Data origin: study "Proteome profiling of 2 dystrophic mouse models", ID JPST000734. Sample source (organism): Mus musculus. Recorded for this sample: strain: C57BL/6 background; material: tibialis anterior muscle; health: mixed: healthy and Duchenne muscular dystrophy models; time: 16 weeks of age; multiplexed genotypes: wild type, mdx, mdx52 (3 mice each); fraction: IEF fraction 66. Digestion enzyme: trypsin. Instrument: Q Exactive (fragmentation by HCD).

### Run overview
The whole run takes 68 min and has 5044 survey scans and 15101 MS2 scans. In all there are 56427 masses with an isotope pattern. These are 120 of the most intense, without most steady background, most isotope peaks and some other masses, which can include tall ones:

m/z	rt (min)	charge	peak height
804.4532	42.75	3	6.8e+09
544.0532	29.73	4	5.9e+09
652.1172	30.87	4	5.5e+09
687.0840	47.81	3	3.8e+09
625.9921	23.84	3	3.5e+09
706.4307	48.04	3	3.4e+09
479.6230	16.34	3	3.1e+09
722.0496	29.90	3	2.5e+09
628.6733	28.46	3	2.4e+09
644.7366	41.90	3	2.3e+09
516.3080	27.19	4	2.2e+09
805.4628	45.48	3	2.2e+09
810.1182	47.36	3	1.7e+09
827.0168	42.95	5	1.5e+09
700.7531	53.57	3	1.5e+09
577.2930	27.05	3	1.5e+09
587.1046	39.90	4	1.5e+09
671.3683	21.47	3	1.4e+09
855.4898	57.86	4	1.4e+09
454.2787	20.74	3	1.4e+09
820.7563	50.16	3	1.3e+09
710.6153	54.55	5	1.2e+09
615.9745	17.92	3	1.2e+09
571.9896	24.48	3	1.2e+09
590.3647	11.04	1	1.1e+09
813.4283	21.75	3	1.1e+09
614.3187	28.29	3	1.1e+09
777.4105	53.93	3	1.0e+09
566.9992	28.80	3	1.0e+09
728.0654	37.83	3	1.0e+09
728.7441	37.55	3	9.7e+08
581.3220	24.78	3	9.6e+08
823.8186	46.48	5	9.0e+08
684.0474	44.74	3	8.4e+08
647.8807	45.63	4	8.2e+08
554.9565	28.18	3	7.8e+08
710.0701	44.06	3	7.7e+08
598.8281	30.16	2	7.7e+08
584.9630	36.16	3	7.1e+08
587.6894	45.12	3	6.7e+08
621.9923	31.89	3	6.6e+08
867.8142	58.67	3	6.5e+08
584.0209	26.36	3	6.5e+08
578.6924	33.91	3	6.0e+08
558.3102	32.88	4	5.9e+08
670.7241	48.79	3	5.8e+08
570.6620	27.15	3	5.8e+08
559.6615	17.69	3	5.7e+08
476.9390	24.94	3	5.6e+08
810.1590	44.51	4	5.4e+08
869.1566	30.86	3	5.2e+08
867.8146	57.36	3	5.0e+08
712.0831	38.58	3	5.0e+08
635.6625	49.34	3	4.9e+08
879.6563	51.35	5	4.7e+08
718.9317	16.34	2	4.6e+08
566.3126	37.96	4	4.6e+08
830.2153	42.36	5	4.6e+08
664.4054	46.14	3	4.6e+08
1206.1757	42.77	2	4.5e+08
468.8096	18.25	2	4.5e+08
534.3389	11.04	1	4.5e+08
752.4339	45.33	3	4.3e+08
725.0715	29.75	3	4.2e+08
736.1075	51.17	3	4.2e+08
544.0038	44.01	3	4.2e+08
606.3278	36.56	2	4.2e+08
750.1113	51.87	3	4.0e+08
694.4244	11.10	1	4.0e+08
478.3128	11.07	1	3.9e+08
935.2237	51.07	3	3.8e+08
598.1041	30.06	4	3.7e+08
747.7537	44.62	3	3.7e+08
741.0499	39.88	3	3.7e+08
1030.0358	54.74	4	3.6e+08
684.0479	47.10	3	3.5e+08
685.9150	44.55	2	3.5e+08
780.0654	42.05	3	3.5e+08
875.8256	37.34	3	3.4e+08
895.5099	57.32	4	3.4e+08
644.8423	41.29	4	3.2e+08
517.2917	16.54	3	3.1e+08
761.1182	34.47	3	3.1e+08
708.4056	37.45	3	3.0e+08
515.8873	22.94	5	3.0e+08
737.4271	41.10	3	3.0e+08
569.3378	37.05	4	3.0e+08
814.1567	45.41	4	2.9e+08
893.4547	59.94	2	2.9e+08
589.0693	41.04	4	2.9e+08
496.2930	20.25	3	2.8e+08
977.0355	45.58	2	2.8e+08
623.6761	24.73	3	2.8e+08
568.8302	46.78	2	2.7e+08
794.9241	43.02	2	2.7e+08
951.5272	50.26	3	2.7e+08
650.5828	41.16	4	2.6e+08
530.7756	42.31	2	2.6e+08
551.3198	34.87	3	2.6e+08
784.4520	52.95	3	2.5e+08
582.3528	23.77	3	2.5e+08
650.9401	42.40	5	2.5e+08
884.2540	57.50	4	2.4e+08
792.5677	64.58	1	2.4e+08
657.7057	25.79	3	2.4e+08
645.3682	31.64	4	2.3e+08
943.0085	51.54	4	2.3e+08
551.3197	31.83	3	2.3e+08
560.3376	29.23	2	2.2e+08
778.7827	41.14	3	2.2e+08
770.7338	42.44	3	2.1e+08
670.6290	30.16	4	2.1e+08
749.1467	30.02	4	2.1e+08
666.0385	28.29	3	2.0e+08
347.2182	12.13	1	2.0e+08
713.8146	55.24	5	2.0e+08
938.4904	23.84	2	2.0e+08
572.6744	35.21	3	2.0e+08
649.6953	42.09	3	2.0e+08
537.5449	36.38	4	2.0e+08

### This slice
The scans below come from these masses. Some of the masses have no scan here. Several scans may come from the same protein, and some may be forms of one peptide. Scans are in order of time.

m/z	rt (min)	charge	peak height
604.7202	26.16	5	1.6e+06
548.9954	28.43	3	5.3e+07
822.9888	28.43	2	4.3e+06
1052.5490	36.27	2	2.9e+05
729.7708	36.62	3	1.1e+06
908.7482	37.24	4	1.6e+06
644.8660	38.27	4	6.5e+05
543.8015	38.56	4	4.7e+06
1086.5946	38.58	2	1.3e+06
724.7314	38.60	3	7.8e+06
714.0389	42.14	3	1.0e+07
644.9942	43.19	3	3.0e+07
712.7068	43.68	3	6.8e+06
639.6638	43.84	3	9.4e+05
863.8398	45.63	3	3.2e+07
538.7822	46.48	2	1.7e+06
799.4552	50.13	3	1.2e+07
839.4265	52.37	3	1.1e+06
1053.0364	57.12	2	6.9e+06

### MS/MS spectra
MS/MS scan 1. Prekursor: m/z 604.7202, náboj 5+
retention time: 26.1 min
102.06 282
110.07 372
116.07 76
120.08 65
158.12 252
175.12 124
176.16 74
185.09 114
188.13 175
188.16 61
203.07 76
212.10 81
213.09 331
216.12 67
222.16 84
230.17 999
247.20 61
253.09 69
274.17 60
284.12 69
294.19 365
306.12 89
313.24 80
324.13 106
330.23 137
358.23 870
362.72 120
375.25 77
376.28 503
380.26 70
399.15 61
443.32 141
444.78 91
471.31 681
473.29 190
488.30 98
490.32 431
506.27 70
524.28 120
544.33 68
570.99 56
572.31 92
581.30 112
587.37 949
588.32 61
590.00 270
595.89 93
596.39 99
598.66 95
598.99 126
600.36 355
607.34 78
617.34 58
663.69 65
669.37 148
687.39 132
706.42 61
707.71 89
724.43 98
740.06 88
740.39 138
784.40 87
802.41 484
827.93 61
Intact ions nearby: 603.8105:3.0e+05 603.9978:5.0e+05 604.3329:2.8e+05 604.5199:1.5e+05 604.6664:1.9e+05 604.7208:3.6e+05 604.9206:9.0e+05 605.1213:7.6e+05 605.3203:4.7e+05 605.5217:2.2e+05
Ion assignments: 230.17 whole tag; 587.37 y(3); 358.23 b(1); 471.31 b(2); 376.28 y(1); 802.41 b(5); 490.32 y(2); 110.07 imm H; 294.19 y(3)^2; 600.36 b(3); 213.09 int(DP); 102.06 imm E; 473.29 y(2)-NH3; 669.37 y(14)^3; 443.32 a(2); 740.39 y(16)^3 M+1; 330.23 a(1); 687.39 b(4); 524.28 y(7)^2; 362.72 y(4)^2; 185.09 int(DP-CO); 581.30 y(8)^2; 324.13 int(HAD); 724.43 y(4); 707.71 y(15)^3; 740.06 y(16)^3; 784.40 b(5)-H2O; 212.10 int(PN); 607.34 y(12)^3; 203.07 int(SD); 284.12 int(PDA); 253.09 int(DH); 544.33 int(ADK[TMT6plex]); 399.15 int(DPDA); 706.42 y(4)-H2O
Best match: [TMT6plex]-QIESDPDADK[TMT6plex]STLNHADHPNK[TMT6plex]
How sure: 99%

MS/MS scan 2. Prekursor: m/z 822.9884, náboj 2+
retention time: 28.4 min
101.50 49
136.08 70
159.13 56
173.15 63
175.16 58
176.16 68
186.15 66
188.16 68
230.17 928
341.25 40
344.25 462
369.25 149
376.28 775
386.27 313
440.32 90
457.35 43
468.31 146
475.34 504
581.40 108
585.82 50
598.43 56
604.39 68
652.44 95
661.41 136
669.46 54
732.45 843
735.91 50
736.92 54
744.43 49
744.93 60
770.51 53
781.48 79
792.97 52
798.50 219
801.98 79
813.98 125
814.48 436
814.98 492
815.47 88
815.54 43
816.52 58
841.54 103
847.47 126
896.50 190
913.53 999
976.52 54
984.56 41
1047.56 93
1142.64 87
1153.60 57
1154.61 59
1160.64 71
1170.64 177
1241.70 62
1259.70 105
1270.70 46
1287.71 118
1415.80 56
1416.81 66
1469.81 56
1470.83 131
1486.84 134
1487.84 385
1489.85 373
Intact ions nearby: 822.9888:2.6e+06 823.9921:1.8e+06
Ion assignments: 913.53 b(6); 230.17 whole tag; 732.45 y(5); 376.28 y(1); 475.34 y(2); 814.98 precursor-NH3^2 M+1; 814.48 precursor-NH3^2; 386.27 b(1); 798.50 b(5); 896.50 b(6)-NH3; 1170.64 b(9); 468.31 b(2)-NH3; 661.41 y(4); 847.47 y(6); 813.98 precursor-H2O^2; 581.40 b(3)-NH3; 1259.70 y(10); 652.44 b(4)-NH3; 1047.56 y(8); 1142.64 a(9); 781.48 b(5)-NH3; 1160.64 y(9); 604.39 y(3); 1241.70 y(10)-H2O; 1154.61 b(9)-NH3 M+1; 1153.60 b(9)-NH3; 598.43 b(3); 976.52 y(7); 669.46 b(4); 770.51 a(5); 585.82 b(9)^2; 457.35 a(2); 984.56 b(7)
Best match: [TMT6plex]-RVLAEDAGEVK[TMT6plex]
How sure: 99%

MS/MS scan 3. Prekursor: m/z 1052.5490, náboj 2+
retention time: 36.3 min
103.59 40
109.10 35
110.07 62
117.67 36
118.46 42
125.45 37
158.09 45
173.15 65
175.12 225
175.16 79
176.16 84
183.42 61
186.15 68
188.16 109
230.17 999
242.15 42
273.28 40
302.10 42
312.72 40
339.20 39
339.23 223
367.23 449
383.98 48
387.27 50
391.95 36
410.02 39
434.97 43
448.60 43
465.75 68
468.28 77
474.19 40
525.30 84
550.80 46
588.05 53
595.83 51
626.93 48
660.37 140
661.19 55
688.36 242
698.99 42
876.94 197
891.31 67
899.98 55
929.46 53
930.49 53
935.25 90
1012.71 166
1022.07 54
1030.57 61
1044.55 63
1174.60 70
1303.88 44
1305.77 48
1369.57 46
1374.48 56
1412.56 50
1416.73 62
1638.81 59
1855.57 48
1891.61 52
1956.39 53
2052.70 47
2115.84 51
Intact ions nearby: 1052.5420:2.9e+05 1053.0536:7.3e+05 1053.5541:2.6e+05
Ion assignments: 230.17 whole tag; 367.23 b(1); 688.36 b(4); 175.12 y(1); 339.23 a(1); 660.37 a(4); 525.30 b(3); 468.28 b(2); 1174.60 y(10); 110.07 imm H; 1416.73 y(12); 930.49 b(6); 387.27 y(3); 158.09 y(1)-NH3
Best match: [TMT6plex]-HTGYLEVSEQSQELVR
How sure: 90%

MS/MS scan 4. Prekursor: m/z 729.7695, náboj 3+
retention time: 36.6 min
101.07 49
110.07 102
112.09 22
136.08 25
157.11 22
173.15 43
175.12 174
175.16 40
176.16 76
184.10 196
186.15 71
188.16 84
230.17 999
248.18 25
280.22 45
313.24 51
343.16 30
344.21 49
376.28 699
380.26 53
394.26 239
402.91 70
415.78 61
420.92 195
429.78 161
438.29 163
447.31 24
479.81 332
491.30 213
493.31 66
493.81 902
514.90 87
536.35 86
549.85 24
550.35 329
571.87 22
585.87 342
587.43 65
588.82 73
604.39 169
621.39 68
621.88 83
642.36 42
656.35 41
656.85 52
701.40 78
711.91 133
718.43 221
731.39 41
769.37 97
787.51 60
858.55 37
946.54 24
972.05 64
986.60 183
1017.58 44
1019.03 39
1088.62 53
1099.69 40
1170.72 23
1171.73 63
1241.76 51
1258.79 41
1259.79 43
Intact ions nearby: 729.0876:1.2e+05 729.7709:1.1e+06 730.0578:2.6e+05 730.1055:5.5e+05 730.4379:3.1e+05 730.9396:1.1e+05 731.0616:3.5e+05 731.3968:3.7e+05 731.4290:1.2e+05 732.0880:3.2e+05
Ion assignments: 230.17 whole tag; 493.81 b(5)^2; 376.28 y(1); 585.87 b(7)^2; 550.35 b(6)^2; 394.26 b(3)^2; 718.43 y(4); 491.30 y(2); 986.60 b(5); 604.39 y(3); 429.78 b(4)^2; 621.88 b(8)^2 M+1; 701.40 y(4)-NH3; 621.39 b(8)^2; 587.43 b(1); 787.51 b(3); 1088.62 y(7); 1241.76 b(8); 101.07 imm Q; 1017.58 y(6); 1099.69 b(6); 858.55 b(4); 343.16 int(K[Succinyl]N); 946.54 y(5); 1170.72 b(7)
Best match: [TMT6plex]-K[TMT6plex]AEAQIAAK[Succinyl]NLDK[TMT6plex]
How sure: 90%

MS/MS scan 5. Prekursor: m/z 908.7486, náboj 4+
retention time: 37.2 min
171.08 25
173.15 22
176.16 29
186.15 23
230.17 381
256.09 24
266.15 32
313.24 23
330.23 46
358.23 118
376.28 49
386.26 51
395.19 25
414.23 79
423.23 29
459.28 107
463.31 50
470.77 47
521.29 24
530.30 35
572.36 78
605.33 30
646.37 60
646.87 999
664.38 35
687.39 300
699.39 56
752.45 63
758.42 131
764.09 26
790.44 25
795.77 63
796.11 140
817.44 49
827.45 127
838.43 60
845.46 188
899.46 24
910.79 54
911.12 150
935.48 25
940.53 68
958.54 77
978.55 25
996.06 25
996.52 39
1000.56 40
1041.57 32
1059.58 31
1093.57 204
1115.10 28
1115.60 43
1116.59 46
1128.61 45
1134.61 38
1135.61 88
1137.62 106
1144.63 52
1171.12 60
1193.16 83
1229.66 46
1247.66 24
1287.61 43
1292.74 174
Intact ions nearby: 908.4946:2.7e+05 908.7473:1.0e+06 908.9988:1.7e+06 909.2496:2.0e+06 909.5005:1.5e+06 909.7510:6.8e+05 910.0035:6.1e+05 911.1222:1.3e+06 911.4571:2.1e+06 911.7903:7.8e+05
Ion assignments: 646.87 y(7)^2; 230.17 whole tag; 687.39 b(4); 845.46 b(6); 1292.74 y(7); 796.11 y(15)^3 M+1; 758.42 b(5); 827.45 b(6)-H2O; 358.23 b(1); 459.28 b(2); 1193.16 y(15)^2; 572.36 b(3); 958.54 b(7); 940.53 b(7)-H2O; 795.77 y(15)^3; 752.45 int(PPAEK[TMT6plex]); 838.43 y(5); 699.39 int(K[TMT6plex]PED); 1144.63 y(14)^2; 463.31 y(2); 376.28 y(1); 817.44 y(10)^2; 330.23 a(1); 1229.66 b(10)-H2O; 1128.61 b(9)-H2O; 664.38 y(11)^3; 1041.57 b(8)-H2O; 266.15 int(PPA); 1059.58 b(8); 605.33 int(K[TMT6plex]SC[Carbamidomethyl]); 996.06 y(11)^2; 395.19 int(PPAE); 1247.66 b(10)
Best match: [TMT6plex]-QTLDASLTSTPPAEK[TMT6plex]PEDPK[TMT6plex]SC[Carbamidomethyl]QSK[TMT6plex]
How sure: 99%

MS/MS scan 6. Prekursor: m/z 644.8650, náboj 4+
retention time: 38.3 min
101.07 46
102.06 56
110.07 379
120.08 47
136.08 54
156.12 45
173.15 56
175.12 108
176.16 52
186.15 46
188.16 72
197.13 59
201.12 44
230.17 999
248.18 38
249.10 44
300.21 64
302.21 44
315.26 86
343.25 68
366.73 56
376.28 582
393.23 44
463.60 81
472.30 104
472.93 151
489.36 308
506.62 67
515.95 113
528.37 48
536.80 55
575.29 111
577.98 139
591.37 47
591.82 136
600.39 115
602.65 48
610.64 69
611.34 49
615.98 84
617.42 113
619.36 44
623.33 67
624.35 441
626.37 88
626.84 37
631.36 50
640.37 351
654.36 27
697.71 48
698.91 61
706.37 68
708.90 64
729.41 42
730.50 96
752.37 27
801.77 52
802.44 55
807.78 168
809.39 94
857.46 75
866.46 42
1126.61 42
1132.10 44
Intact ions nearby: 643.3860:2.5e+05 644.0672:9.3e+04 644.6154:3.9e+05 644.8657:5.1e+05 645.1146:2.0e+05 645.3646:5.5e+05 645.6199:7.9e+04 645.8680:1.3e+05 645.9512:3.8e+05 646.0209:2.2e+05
Ion assignments: 230.17 whole tag; 376.28 y(1); 110.07 imm H; 640.37 b(7)^2; 489.36 y(2); 472.93 b(8)^3; 577.98 b(11)^3; 600.39 y(3)-NH3; 617.42 y(3); 515.95 b(9)^3; 730.50 y(4); 809.39 b(5); 615.98 b(12)^3; 623.33 b(3); 708.90 b(8)^2; 102.06 imm E; 136.08 imm Y; 631.36 b(7)-H2O^2; 528.37 int(GLK[TMT6plex]); 101.07 imm Q; 752.37 b(4)
Best match: [TMT6plex]-TYEEGLK[TMT6plex]HEAN[Deamidated]NLQLK[TMT6plex] via the M+1 peak
How sure: 60%
Other possibilities: [TMT6plex]-TYEEGLK[TMT6plex]HEANN[Deamidated]LQLK[TMT6plex] via the M+1 peak (30%)

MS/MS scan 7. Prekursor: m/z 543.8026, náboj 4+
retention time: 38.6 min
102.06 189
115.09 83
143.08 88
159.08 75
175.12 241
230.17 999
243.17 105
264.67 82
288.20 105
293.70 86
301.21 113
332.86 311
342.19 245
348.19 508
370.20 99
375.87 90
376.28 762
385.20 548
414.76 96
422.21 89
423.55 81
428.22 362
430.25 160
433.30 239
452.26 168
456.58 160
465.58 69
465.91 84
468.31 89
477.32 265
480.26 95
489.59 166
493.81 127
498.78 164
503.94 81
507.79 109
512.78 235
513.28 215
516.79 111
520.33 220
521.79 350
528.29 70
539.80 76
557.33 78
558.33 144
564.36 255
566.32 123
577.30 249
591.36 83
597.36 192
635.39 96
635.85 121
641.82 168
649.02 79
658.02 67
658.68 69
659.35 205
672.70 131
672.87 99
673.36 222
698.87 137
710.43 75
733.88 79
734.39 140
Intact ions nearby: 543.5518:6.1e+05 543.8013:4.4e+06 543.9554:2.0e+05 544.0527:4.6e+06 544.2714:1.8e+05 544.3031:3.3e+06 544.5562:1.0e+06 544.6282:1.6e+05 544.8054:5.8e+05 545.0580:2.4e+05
Ion assignments: 230.17 whole tag; 376.28 y(1); 477.32 y(2); 564.36 y(3); 577.30 b(6)^2; 512.78 b(5)^2; 102.06 imm E; 641.82 b(7)^2; 734.39 b(9)^2 M+1; 301.21 b(1); 635.39 y(4); 733.88 b(9)^2
Best match: [TMT6plex]-AEQAK[TMT6plex]EEIAAASTK[TMT6plex] plus a potassium ion in place of a proton (+37.956 Da), site not determined
How sure: 90%

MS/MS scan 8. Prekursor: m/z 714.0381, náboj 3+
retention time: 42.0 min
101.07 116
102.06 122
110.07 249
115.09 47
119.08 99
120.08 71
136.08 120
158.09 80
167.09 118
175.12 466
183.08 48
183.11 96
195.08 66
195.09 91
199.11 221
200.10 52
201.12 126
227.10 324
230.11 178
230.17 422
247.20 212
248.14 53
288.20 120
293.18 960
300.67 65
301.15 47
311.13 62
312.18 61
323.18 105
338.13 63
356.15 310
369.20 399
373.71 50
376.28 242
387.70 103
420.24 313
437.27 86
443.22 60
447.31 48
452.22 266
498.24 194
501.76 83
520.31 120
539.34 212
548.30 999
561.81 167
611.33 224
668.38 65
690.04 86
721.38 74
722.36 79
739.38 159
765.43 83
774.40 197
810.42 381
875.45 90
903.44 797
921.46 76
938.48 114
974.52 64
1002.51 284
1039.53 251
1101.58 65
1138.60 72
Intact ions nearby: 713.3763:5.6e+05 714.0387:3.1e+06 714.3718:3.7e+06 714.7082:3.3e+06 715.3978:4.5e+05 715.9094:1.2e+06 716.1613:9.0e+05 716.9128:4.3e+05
Ion assignments: 548.30 b(2); 903.44 b(5); 175.12 y(1); 230.17 whole tag; 369.20 y(3); 810.42 y(7); 227.10 int(PE); 420.24 b(1); 356.15 int(PEE); 1002.51 b(6); 1039.53 y(9); 110.07 imm H; 611.33 y(5); 199.11 int(PE-CO); 774.40 b(4); 498.24 y(4); 230.11 int(TQ); 739.38 y(6); 201.12 int(VT); 102.06 imm E; 520.31 a(2); 167.09 int(GH-CO); 101.07 imm Q; 938.48 y(8); 183.11 int(VT-H2O); 195.09 int(GH); 875.45 a(5); 158.09 y(1)-NH3; 722.36 y(6)-NH3; 921.46 y(8)-NH3; 721.38 y(6)-H2O; 1138.60 y(10); 1101.58 b(7); 974.52 a(6); 338.13 int(PEE-H2O); 312.18 y(2); 200.10 int(QA); 301.15 int(TQA)
Best match: [TMT6plex]-W[Trp->Kynurenin]QPEEVVTQAQLEGHR
How sure: 90%

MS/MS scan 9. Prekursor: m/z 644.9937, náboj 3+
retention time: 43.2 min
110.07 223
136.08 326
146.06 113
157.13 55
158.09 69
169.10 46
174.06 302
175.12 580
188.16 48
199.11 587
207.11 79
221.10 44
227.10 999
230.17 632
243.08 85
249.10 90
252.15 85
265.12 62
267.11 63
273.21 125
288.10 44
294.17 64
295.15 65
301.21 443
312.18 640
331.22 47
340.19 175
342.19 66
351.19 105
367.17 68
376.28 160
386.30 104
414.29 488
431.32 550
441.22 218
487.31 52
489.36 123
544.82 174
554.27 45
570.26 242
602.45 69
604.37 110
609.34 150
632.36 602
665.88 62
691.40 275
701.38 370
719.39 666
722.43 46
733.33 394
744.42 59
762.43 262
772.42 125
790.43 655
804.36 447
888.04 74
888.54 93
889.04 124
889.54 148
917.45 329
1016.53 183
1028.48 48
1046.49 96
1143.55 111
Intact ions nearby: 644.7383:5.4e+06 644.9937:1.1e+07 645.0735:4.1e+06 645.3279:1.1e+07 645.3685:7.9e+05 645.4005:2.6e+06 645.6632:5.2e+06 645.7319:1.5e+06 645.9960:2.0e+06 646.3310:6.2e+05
Ion assignments: 227.10 int(PE); 719.39 b(4); 790.43 b(5); 312.18 y(2); 230.17 whole tag; 632.36 b(3); 199.11 int(PE-CO); 175.12 y(1); 414.29 b(2); 804.36 y(6); 301.21 b(1); 733.33 y(5); 701.38 b(4)-H2O; 917.45 y(7); 136.08 imm Y; 691.40 a(4); 762.43 a(5); 570.26 y(4); 110.07 imm H; 441.22 y(3); 1016.53 b(7); 340.19 int(PEL); 772.42 b(5)-H2O; 273.21 a(1); 1143.55 y(9); 604.37 a(3); 386.30 a(2); 1046.49 y(8); 249.10 int(EH-H2O); 158.09 y(1)-NH3; 367.17 y(5)^2; 295.15 y(2)-NH3; 294.17 y(2)-H2O; 267.11 int(EH); 1028.48 y(8)-H2O; 169.10 int(AP)
Best match: [TMT6plex]-AIW[Dioxidation]SAPELAYEEHR
How sure: 90%

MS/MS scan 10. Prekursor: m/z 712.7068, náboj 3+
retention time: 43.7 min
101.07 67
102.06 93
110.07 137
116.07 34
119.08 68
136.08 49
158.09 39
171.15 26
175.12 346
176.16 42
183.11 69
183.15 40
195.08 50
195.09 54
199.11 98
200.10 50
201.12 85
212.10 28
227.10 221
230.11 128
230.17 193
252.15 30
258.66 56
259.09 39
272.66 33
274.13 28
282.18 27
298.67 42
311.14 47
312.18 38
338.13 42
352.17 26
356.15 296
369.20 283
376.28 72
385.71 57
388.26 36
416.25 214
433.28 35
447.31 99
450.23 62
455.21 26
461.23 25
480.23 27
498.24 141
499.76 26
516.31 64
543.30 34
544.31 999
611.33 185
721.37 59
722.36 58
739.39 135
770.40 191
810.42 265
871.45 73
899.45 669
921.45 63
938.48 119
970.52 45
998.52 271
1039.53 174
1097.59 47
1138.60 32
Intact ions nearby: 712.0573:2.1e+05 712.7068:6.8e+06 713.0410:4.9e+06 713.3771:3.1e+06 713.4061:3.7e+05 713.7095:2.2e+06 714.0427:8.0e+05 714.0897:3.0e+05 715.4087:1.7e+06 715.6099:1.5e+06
Relative to scan 8, the neutral mass is about 3.99 Da lighter. Recurring here: that scan's y(3), y(4), y(5), y(6), y(7), y(8), y(9) and y(10). Moved by the same mass: that scan's b(1) to 416.25, b(2) to 544.31, b(4) to 770.40, b(5) to 899.45, b(6) to 998.52.
Ion assignments: 544.31 b(2); 899.45 b(5); 175.12 y(1); 356.15 int(PEE); 369.20 y(3); 998.52 b(6); 810.42 y(7); 227.10 int(PE); 416.25 b(1); 230.17 whole tag; 770.40 b(4); 611.33 y(5); 1039.53 y(9); 498.24 y(4); 110.07 imm H; 739.39 y(6); 230.11 int(TQ); 938.48 y(8); 199.11 int(PE-CO); 102.06 imm E; 201.12 int(VT); 871.45 a(5); 183.11 int(VT-H2O); 101.07 imm Q; 516.31 a(2); 921.45 y(8)-NH3; 721.37 y(6)-H2O; 722.36 y(6)-NH3; 195.09 int(GH); 200.10 int(QA); 1097.59 b(7); 970.52 a(6); 338.13 int(PEE-H2O); 259.09 int(EE); 158.09 y(1)-NH3; 312.18 y(2); 388.26 a(1); 1138.60 y(10); 212.10 int(TQ-H2O); 480.23 y(4)-H2O; 455.21 int(PEEV); 352.17 y(3)-NH3; 461.23 y(8)-NH3^2
Best match: [TMT6plex]-WQPEEVVTQAQLEGHR
How sure: 99%

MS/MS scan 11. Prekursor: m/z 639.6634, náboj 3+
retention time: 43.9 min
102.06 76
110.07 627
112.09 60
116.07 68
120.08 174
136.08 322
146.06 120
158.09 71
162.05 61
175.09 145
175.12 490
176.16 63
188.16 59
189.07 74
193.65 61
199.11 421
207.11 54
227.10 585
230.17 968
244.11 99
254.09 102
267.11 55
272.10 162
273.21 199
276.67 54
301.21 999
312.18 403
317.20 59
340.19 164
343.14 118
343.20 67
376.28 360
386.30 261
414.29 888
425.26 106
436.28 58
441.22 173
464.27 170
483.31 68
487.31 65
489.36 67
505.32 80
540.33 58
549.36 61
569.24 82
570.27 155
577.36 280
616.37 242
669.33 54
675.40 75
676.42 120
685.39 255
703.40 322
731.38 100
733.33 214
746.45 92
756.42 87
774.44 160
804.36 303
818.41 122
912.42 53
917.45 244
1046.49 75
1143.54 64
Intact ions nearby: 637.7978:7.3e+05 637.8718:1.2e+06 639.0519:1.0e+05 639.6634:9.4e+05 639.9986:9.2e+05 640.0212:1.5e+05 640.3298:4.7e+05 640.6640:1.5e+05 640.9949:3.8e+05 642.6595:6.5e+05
Against scan 9, the neutral mass is about 15.99 Da lighter. The peaks in common include scan 9's y(2), y(3), y(4), y(5), y(6), y(7), y(8) and y(9). Moved by the same mass: scan 9's b(3) to 616.37, b(4) to 703.40, b(5) to 774.44.
Ion assignments: 301.21 b(1); 230.17 whole tag; 414.29 b(2); 110.07 imm H; 227.10 int(PE); 175.12 y(1); 199.11 int(PE-CO); 312.18 y(2); 136.08 imm Y; 703.40 b(4); 804.36 y(6); 386.30 a(2); 685.39 b(4)-H2O; 917.45 y(7); 616.37 b(3); 733.33 y(5); 273.21 a(1); 441.22 y(3); 340.19 int(PEL); 774.44 b(5); 570.27 y(4); 756.42 b(5)-H2O; 102.06 imm E; 1046.49 y(8); 675.40 a(4); 158.09 y(1)-NH3; 1143.54 y(9); 112.09 imm R-NH3; 267.11 int(EH)
Best match: [TMT6plex]-AIW[Oxidation]SAPELAYEEHR
How sure: 90%

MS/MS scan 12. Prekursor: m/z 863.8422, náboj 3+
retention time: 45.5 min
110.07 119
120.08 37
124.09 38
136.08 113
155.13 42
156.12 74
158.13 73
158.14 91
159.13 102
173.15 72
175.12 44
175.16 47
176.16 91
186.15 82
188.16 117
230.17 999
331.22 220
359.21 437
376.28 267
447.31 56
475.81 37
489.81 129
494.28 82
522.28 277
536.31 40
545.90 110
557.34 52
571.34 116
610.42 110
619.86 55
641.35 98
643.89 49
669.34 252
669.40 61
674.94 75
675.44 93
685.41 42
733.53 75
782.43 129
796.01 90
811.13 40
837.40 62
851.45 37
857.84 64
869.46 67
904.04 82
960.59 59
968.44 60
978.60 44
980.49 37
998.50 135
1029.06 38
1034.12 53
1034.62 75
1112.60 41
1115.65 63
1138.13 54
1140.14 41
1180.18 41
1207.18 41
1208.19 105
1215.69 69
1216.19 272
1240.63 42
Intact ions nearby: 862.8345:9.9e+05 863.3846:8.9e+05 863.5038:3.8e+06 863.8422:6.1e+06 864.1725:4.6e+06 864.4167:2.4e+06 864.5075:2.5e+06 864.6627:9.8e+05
Ion assignments: 230.17 whole tag; 359.21 b(1); 522.28 b(2); 376.28 y(1); 669.34 b(3); 331.22 a(1); 998.50 b(6); 782.43 b(4); 136.08 imm Y; 545.90 y(3)^2; 610.42 y(4)^2; 641.35 a(3); 675.44 y(5)^2 M+1; 796.01 y(7)^2; 904.04 y(9)^2; 494.28 a(2); 1034.62 y(11)^2 M+1; 733.53 y(2); 674.94 y(5)^2; 869.46 b(5); 857.84 precursor-NH3^3; 1115.65 y(12)^2; 960.59 y(10)^2; 1034.12 y(11)^2; 1240.63 b(8); 980.49 b(6)-H2O; 851.45 b(5)-H2O; 120.08 imm F
Best match: [TMT6plex]-EYFLSEIEEEK[TMT6plex]K[TMT6plex]K[TMT6plex] via the M+1 peak
How sure: 99%

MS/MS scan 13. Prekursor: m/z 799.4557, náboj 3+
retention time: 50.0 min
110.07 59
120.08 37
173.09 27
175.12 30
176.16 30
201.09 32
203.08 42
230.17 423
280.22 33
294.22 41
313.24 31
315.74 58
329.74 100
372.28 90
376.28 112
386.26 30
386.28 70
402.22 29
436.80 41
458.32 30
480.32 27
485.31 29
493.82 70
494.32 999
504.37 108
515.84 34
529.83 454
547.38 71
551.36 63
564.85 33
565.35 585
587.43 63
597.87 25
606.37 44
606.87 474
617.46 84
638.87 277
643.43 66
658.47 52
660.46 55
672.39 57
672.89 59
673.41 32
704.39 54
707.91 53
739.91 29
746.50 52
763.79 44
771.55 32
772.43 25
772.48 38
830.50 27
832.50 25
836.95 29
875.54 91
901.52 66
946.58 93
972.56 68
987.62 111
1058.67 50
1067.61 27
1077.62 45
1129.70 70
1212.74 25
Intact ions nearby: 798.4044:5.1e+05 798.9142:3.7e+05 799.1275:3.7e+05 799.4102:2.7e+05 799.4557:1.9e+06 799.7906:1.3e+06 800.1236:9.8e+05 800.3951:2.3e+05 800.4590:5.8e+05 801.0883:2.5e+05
Ion assignments: none
Best match: not identified

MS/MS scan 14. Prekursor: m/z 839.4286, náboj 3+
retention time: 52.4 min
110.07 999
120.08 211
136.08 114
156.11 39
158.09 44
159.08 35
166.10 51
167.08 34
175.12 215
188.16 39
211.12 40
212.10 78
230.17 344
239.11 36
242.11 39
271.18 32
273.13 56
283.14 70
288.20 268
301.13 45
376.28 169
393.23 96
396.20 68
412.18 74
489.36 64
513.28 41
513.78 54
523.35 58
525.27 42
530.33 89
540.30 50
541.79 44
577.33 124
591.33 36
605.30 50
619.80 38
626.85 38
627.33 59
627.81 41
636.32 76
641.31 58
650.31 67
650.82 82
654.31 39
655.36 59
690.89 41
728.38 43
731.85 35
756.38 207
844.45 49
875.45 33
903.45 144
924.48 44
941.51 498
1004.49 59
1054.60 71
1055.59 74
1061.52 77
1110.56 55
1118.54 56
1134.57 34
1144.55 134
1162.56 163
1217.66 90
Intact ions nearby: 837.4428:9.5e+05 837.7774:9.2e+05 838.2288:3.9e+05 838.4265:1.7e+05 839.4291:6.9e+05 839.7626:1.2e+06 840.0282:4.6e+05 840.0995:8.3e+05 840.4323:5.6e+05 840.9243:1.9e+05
Ion assignments: 110.07 imm H; 941.51 y(8); 230.17 whole tag; 288.20 y(2); 175.12 y(1); 120.08 imm F; 756.38 b(4); 1162.56 b(8); 903.45 b(5); 1144.55 b(8)-H2O; 136.08 imm Y; 393.23 b(1); 1217.66 y(10); 530.33 y(4); 650.82 b(9)^2 M+1; 212.10 int(PN); 1061.52 b(7); 412.18 int(PNAE); 1054.60 y(9); 283.14 int(PNA); 650.31 b(9)^2; 627.33 b(3); 1004.49 b(6); 641.31 b(9)-H2O^2; 273.13 int(HY-CO); 540.30 b(2); 844.45 y(7); 301.13 int(HY); 924.48 y(8)-NH3; 158.09 y(1)-NH3; 728.38 y(12)^2; 525.27 int(PNAEL); 211.12 int(TH-CO); 654.31 int(PNAELE); 239.11 int(TH); 159.08 int(TG); 731.85 b(10)^2; 1134.57 a(8); 875.45 a(5); 271.18 y(2)-NH3
Best match: [TMT6plex]-YFSEFTGTHYIPNAELEIR
How sure: 99%

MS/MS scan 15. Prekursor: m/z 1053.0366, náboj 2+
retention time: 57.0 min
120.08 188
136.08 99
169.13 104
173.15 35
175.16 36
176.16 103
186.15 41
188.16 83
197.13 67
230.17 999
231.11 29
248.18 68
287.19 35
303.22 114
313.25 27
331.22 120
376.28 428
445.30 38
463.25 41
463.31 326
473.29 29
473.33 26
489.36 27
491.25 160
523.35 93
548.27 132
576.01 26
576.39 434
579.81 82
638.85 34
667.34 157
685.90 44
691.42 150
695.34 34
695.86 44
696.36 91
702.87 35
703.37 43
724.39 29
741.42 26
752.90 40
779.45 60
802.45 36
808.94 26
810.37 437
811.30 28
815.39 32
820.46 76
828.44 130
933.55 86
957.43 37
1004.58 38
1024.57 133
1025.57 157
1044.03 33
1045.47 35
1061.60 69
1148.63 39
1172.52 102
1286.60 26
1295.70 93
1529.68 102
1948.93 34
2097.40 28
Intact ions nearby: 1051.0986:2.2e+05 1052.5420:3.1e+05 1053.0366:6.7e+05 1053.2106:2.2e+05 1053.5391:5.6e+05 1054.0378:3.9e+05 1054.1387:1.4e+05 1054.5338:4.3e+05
Ion assignments: 230.17 whole tag; 810.37 b(5); 576.39 y(3); 376.28 y(1); 463.31 y(2); 120.08 imm F; 491.25 b(2); 667.34 a(4); 691.42 y(4); 548.27 b(3); 331.22 b(1); 303.22 a(1); 1529.68 b(12); 1172.52 b(9); 1295.70 y(10); 933.55 y(6); 820.46 y(5); 1061.60 y(8); 463.25 a(2); 1148.63 y(9); 445.30 y(2)-H2O; 1004.58 y(7); 957.43 b(6); 802.45 y(5)-H2O; 695.34 b(4); 1044.03 precursor-H2O^2
Best match: [TMT6plex]-TC[Carbamidomethyl]GFDFSGALEDISK[TMT6plex]
How sure: 99%

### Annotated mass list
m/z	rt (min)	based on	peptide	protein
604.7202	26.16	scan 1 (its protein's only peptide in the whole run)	[TMT6plex]-QIESDPDADK[TMT6plex]STLNHADHPNK[TMT6plex]	Ehbp1 (rests on one peptide)
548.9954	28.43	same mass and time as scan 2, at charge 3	[TMT6plex]-RVLAEDAGEVK[TMT6plex]	Obscn
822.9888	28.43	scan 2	[TMT6plex]-RVLAEDAGEVK[TMT6plex]	Obscn
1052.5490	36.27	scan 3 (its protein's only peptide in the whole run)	[TMT6plex]-HTGYLEVSEQSQELVR	Trmt10c (rests on one peptide)
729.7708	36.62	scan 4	[TMT6plex]-K[TMT6plex]AEAQIAAK[Succinyl]NLDK[TMT6plex]	Got2
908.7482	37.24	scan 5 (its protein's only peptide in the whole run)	[TMT6plex]-QTLDASLTSTPPAEK[TMT6plex]PEDPK[TMT6plex]SC[Carbamidomethyl]QSK[TMT6plex]	Abcb8 (rests on one peptide)
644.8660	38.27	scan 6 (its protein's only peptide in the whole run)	[TMT6plex]-TYEEGLK[TMT6plex]HEAN[Deamidated]NLQLK[TMT6plex] via the M+1 peak (uncertain)	Stip1 (rests on one peptide)
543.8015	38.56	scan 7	[TMT6plex]-AEQAK[TMT6plex]EEIAAASTK[TMT6plex] with a potassium ion in place of a proton (+37.956 Da) (unlocalised)	Trdn
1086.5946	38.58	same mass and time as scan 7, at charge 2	[TMT6plex]-AEQAK[TMT6plex]EEIAAASTK[TMT6plex] with a potassium ion in place of a proton (+37.956 Da); the site is not settled	Trdn
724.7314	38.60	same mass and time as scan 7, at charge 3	[TMT6plex]-AEQAK[TMT6plex]EEIAAASTK[TMT6plex] with a potassium ion in place of a proton (+37.956 Da) (unlocalised)	Trdn
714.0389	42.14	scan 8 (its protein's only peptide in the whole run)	[TMT6plex]-W[Trp->Kynurenin]QPEEVVTQAQLEGHR	Neu2 (rests on one peptide)
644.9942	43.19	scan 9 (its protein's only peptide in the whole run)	[TMT6plex]-AIW[Dioxidation]SAPELAYEEHR	Pm20d2 (rests on one peptide)
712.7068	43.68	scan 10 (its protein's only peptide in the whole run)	[TMT6plex]-WQPEEVVTQAQLEGHR	Neu2 (rests on one peptide)
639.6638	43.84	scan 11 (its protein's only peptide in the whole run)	[TMT6plex]-AIW[Oxidation]SAPELAYEEHR	Pm20d2 (rests on one peptide)
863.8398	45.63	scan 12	[TMT6plex]-EYFLSEIEEEK[TMT6plex]K[TMT6plex]K[TMT6plex] via the M+1 peak	Klhl41
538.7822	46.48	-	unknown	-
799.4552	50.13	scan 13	unknown	-
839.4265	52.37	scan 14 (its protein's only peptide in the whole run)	[TMT6plex]-YFSEFTGTHYIPNAELEIR	Fbxo21 (rests on one peptide)
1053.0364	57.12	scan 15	[TMT6plex]-TC[Carbamidomethyl]GFDFSGALEDISK[TMT6plex]	Got2

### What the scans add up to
- Scans 4 and 15: 2 peptides of Aspartate aminotransferase, mitochondrial (Got2, P05202). These scans cover residues 82-94 and 186-200 of its 430 residues.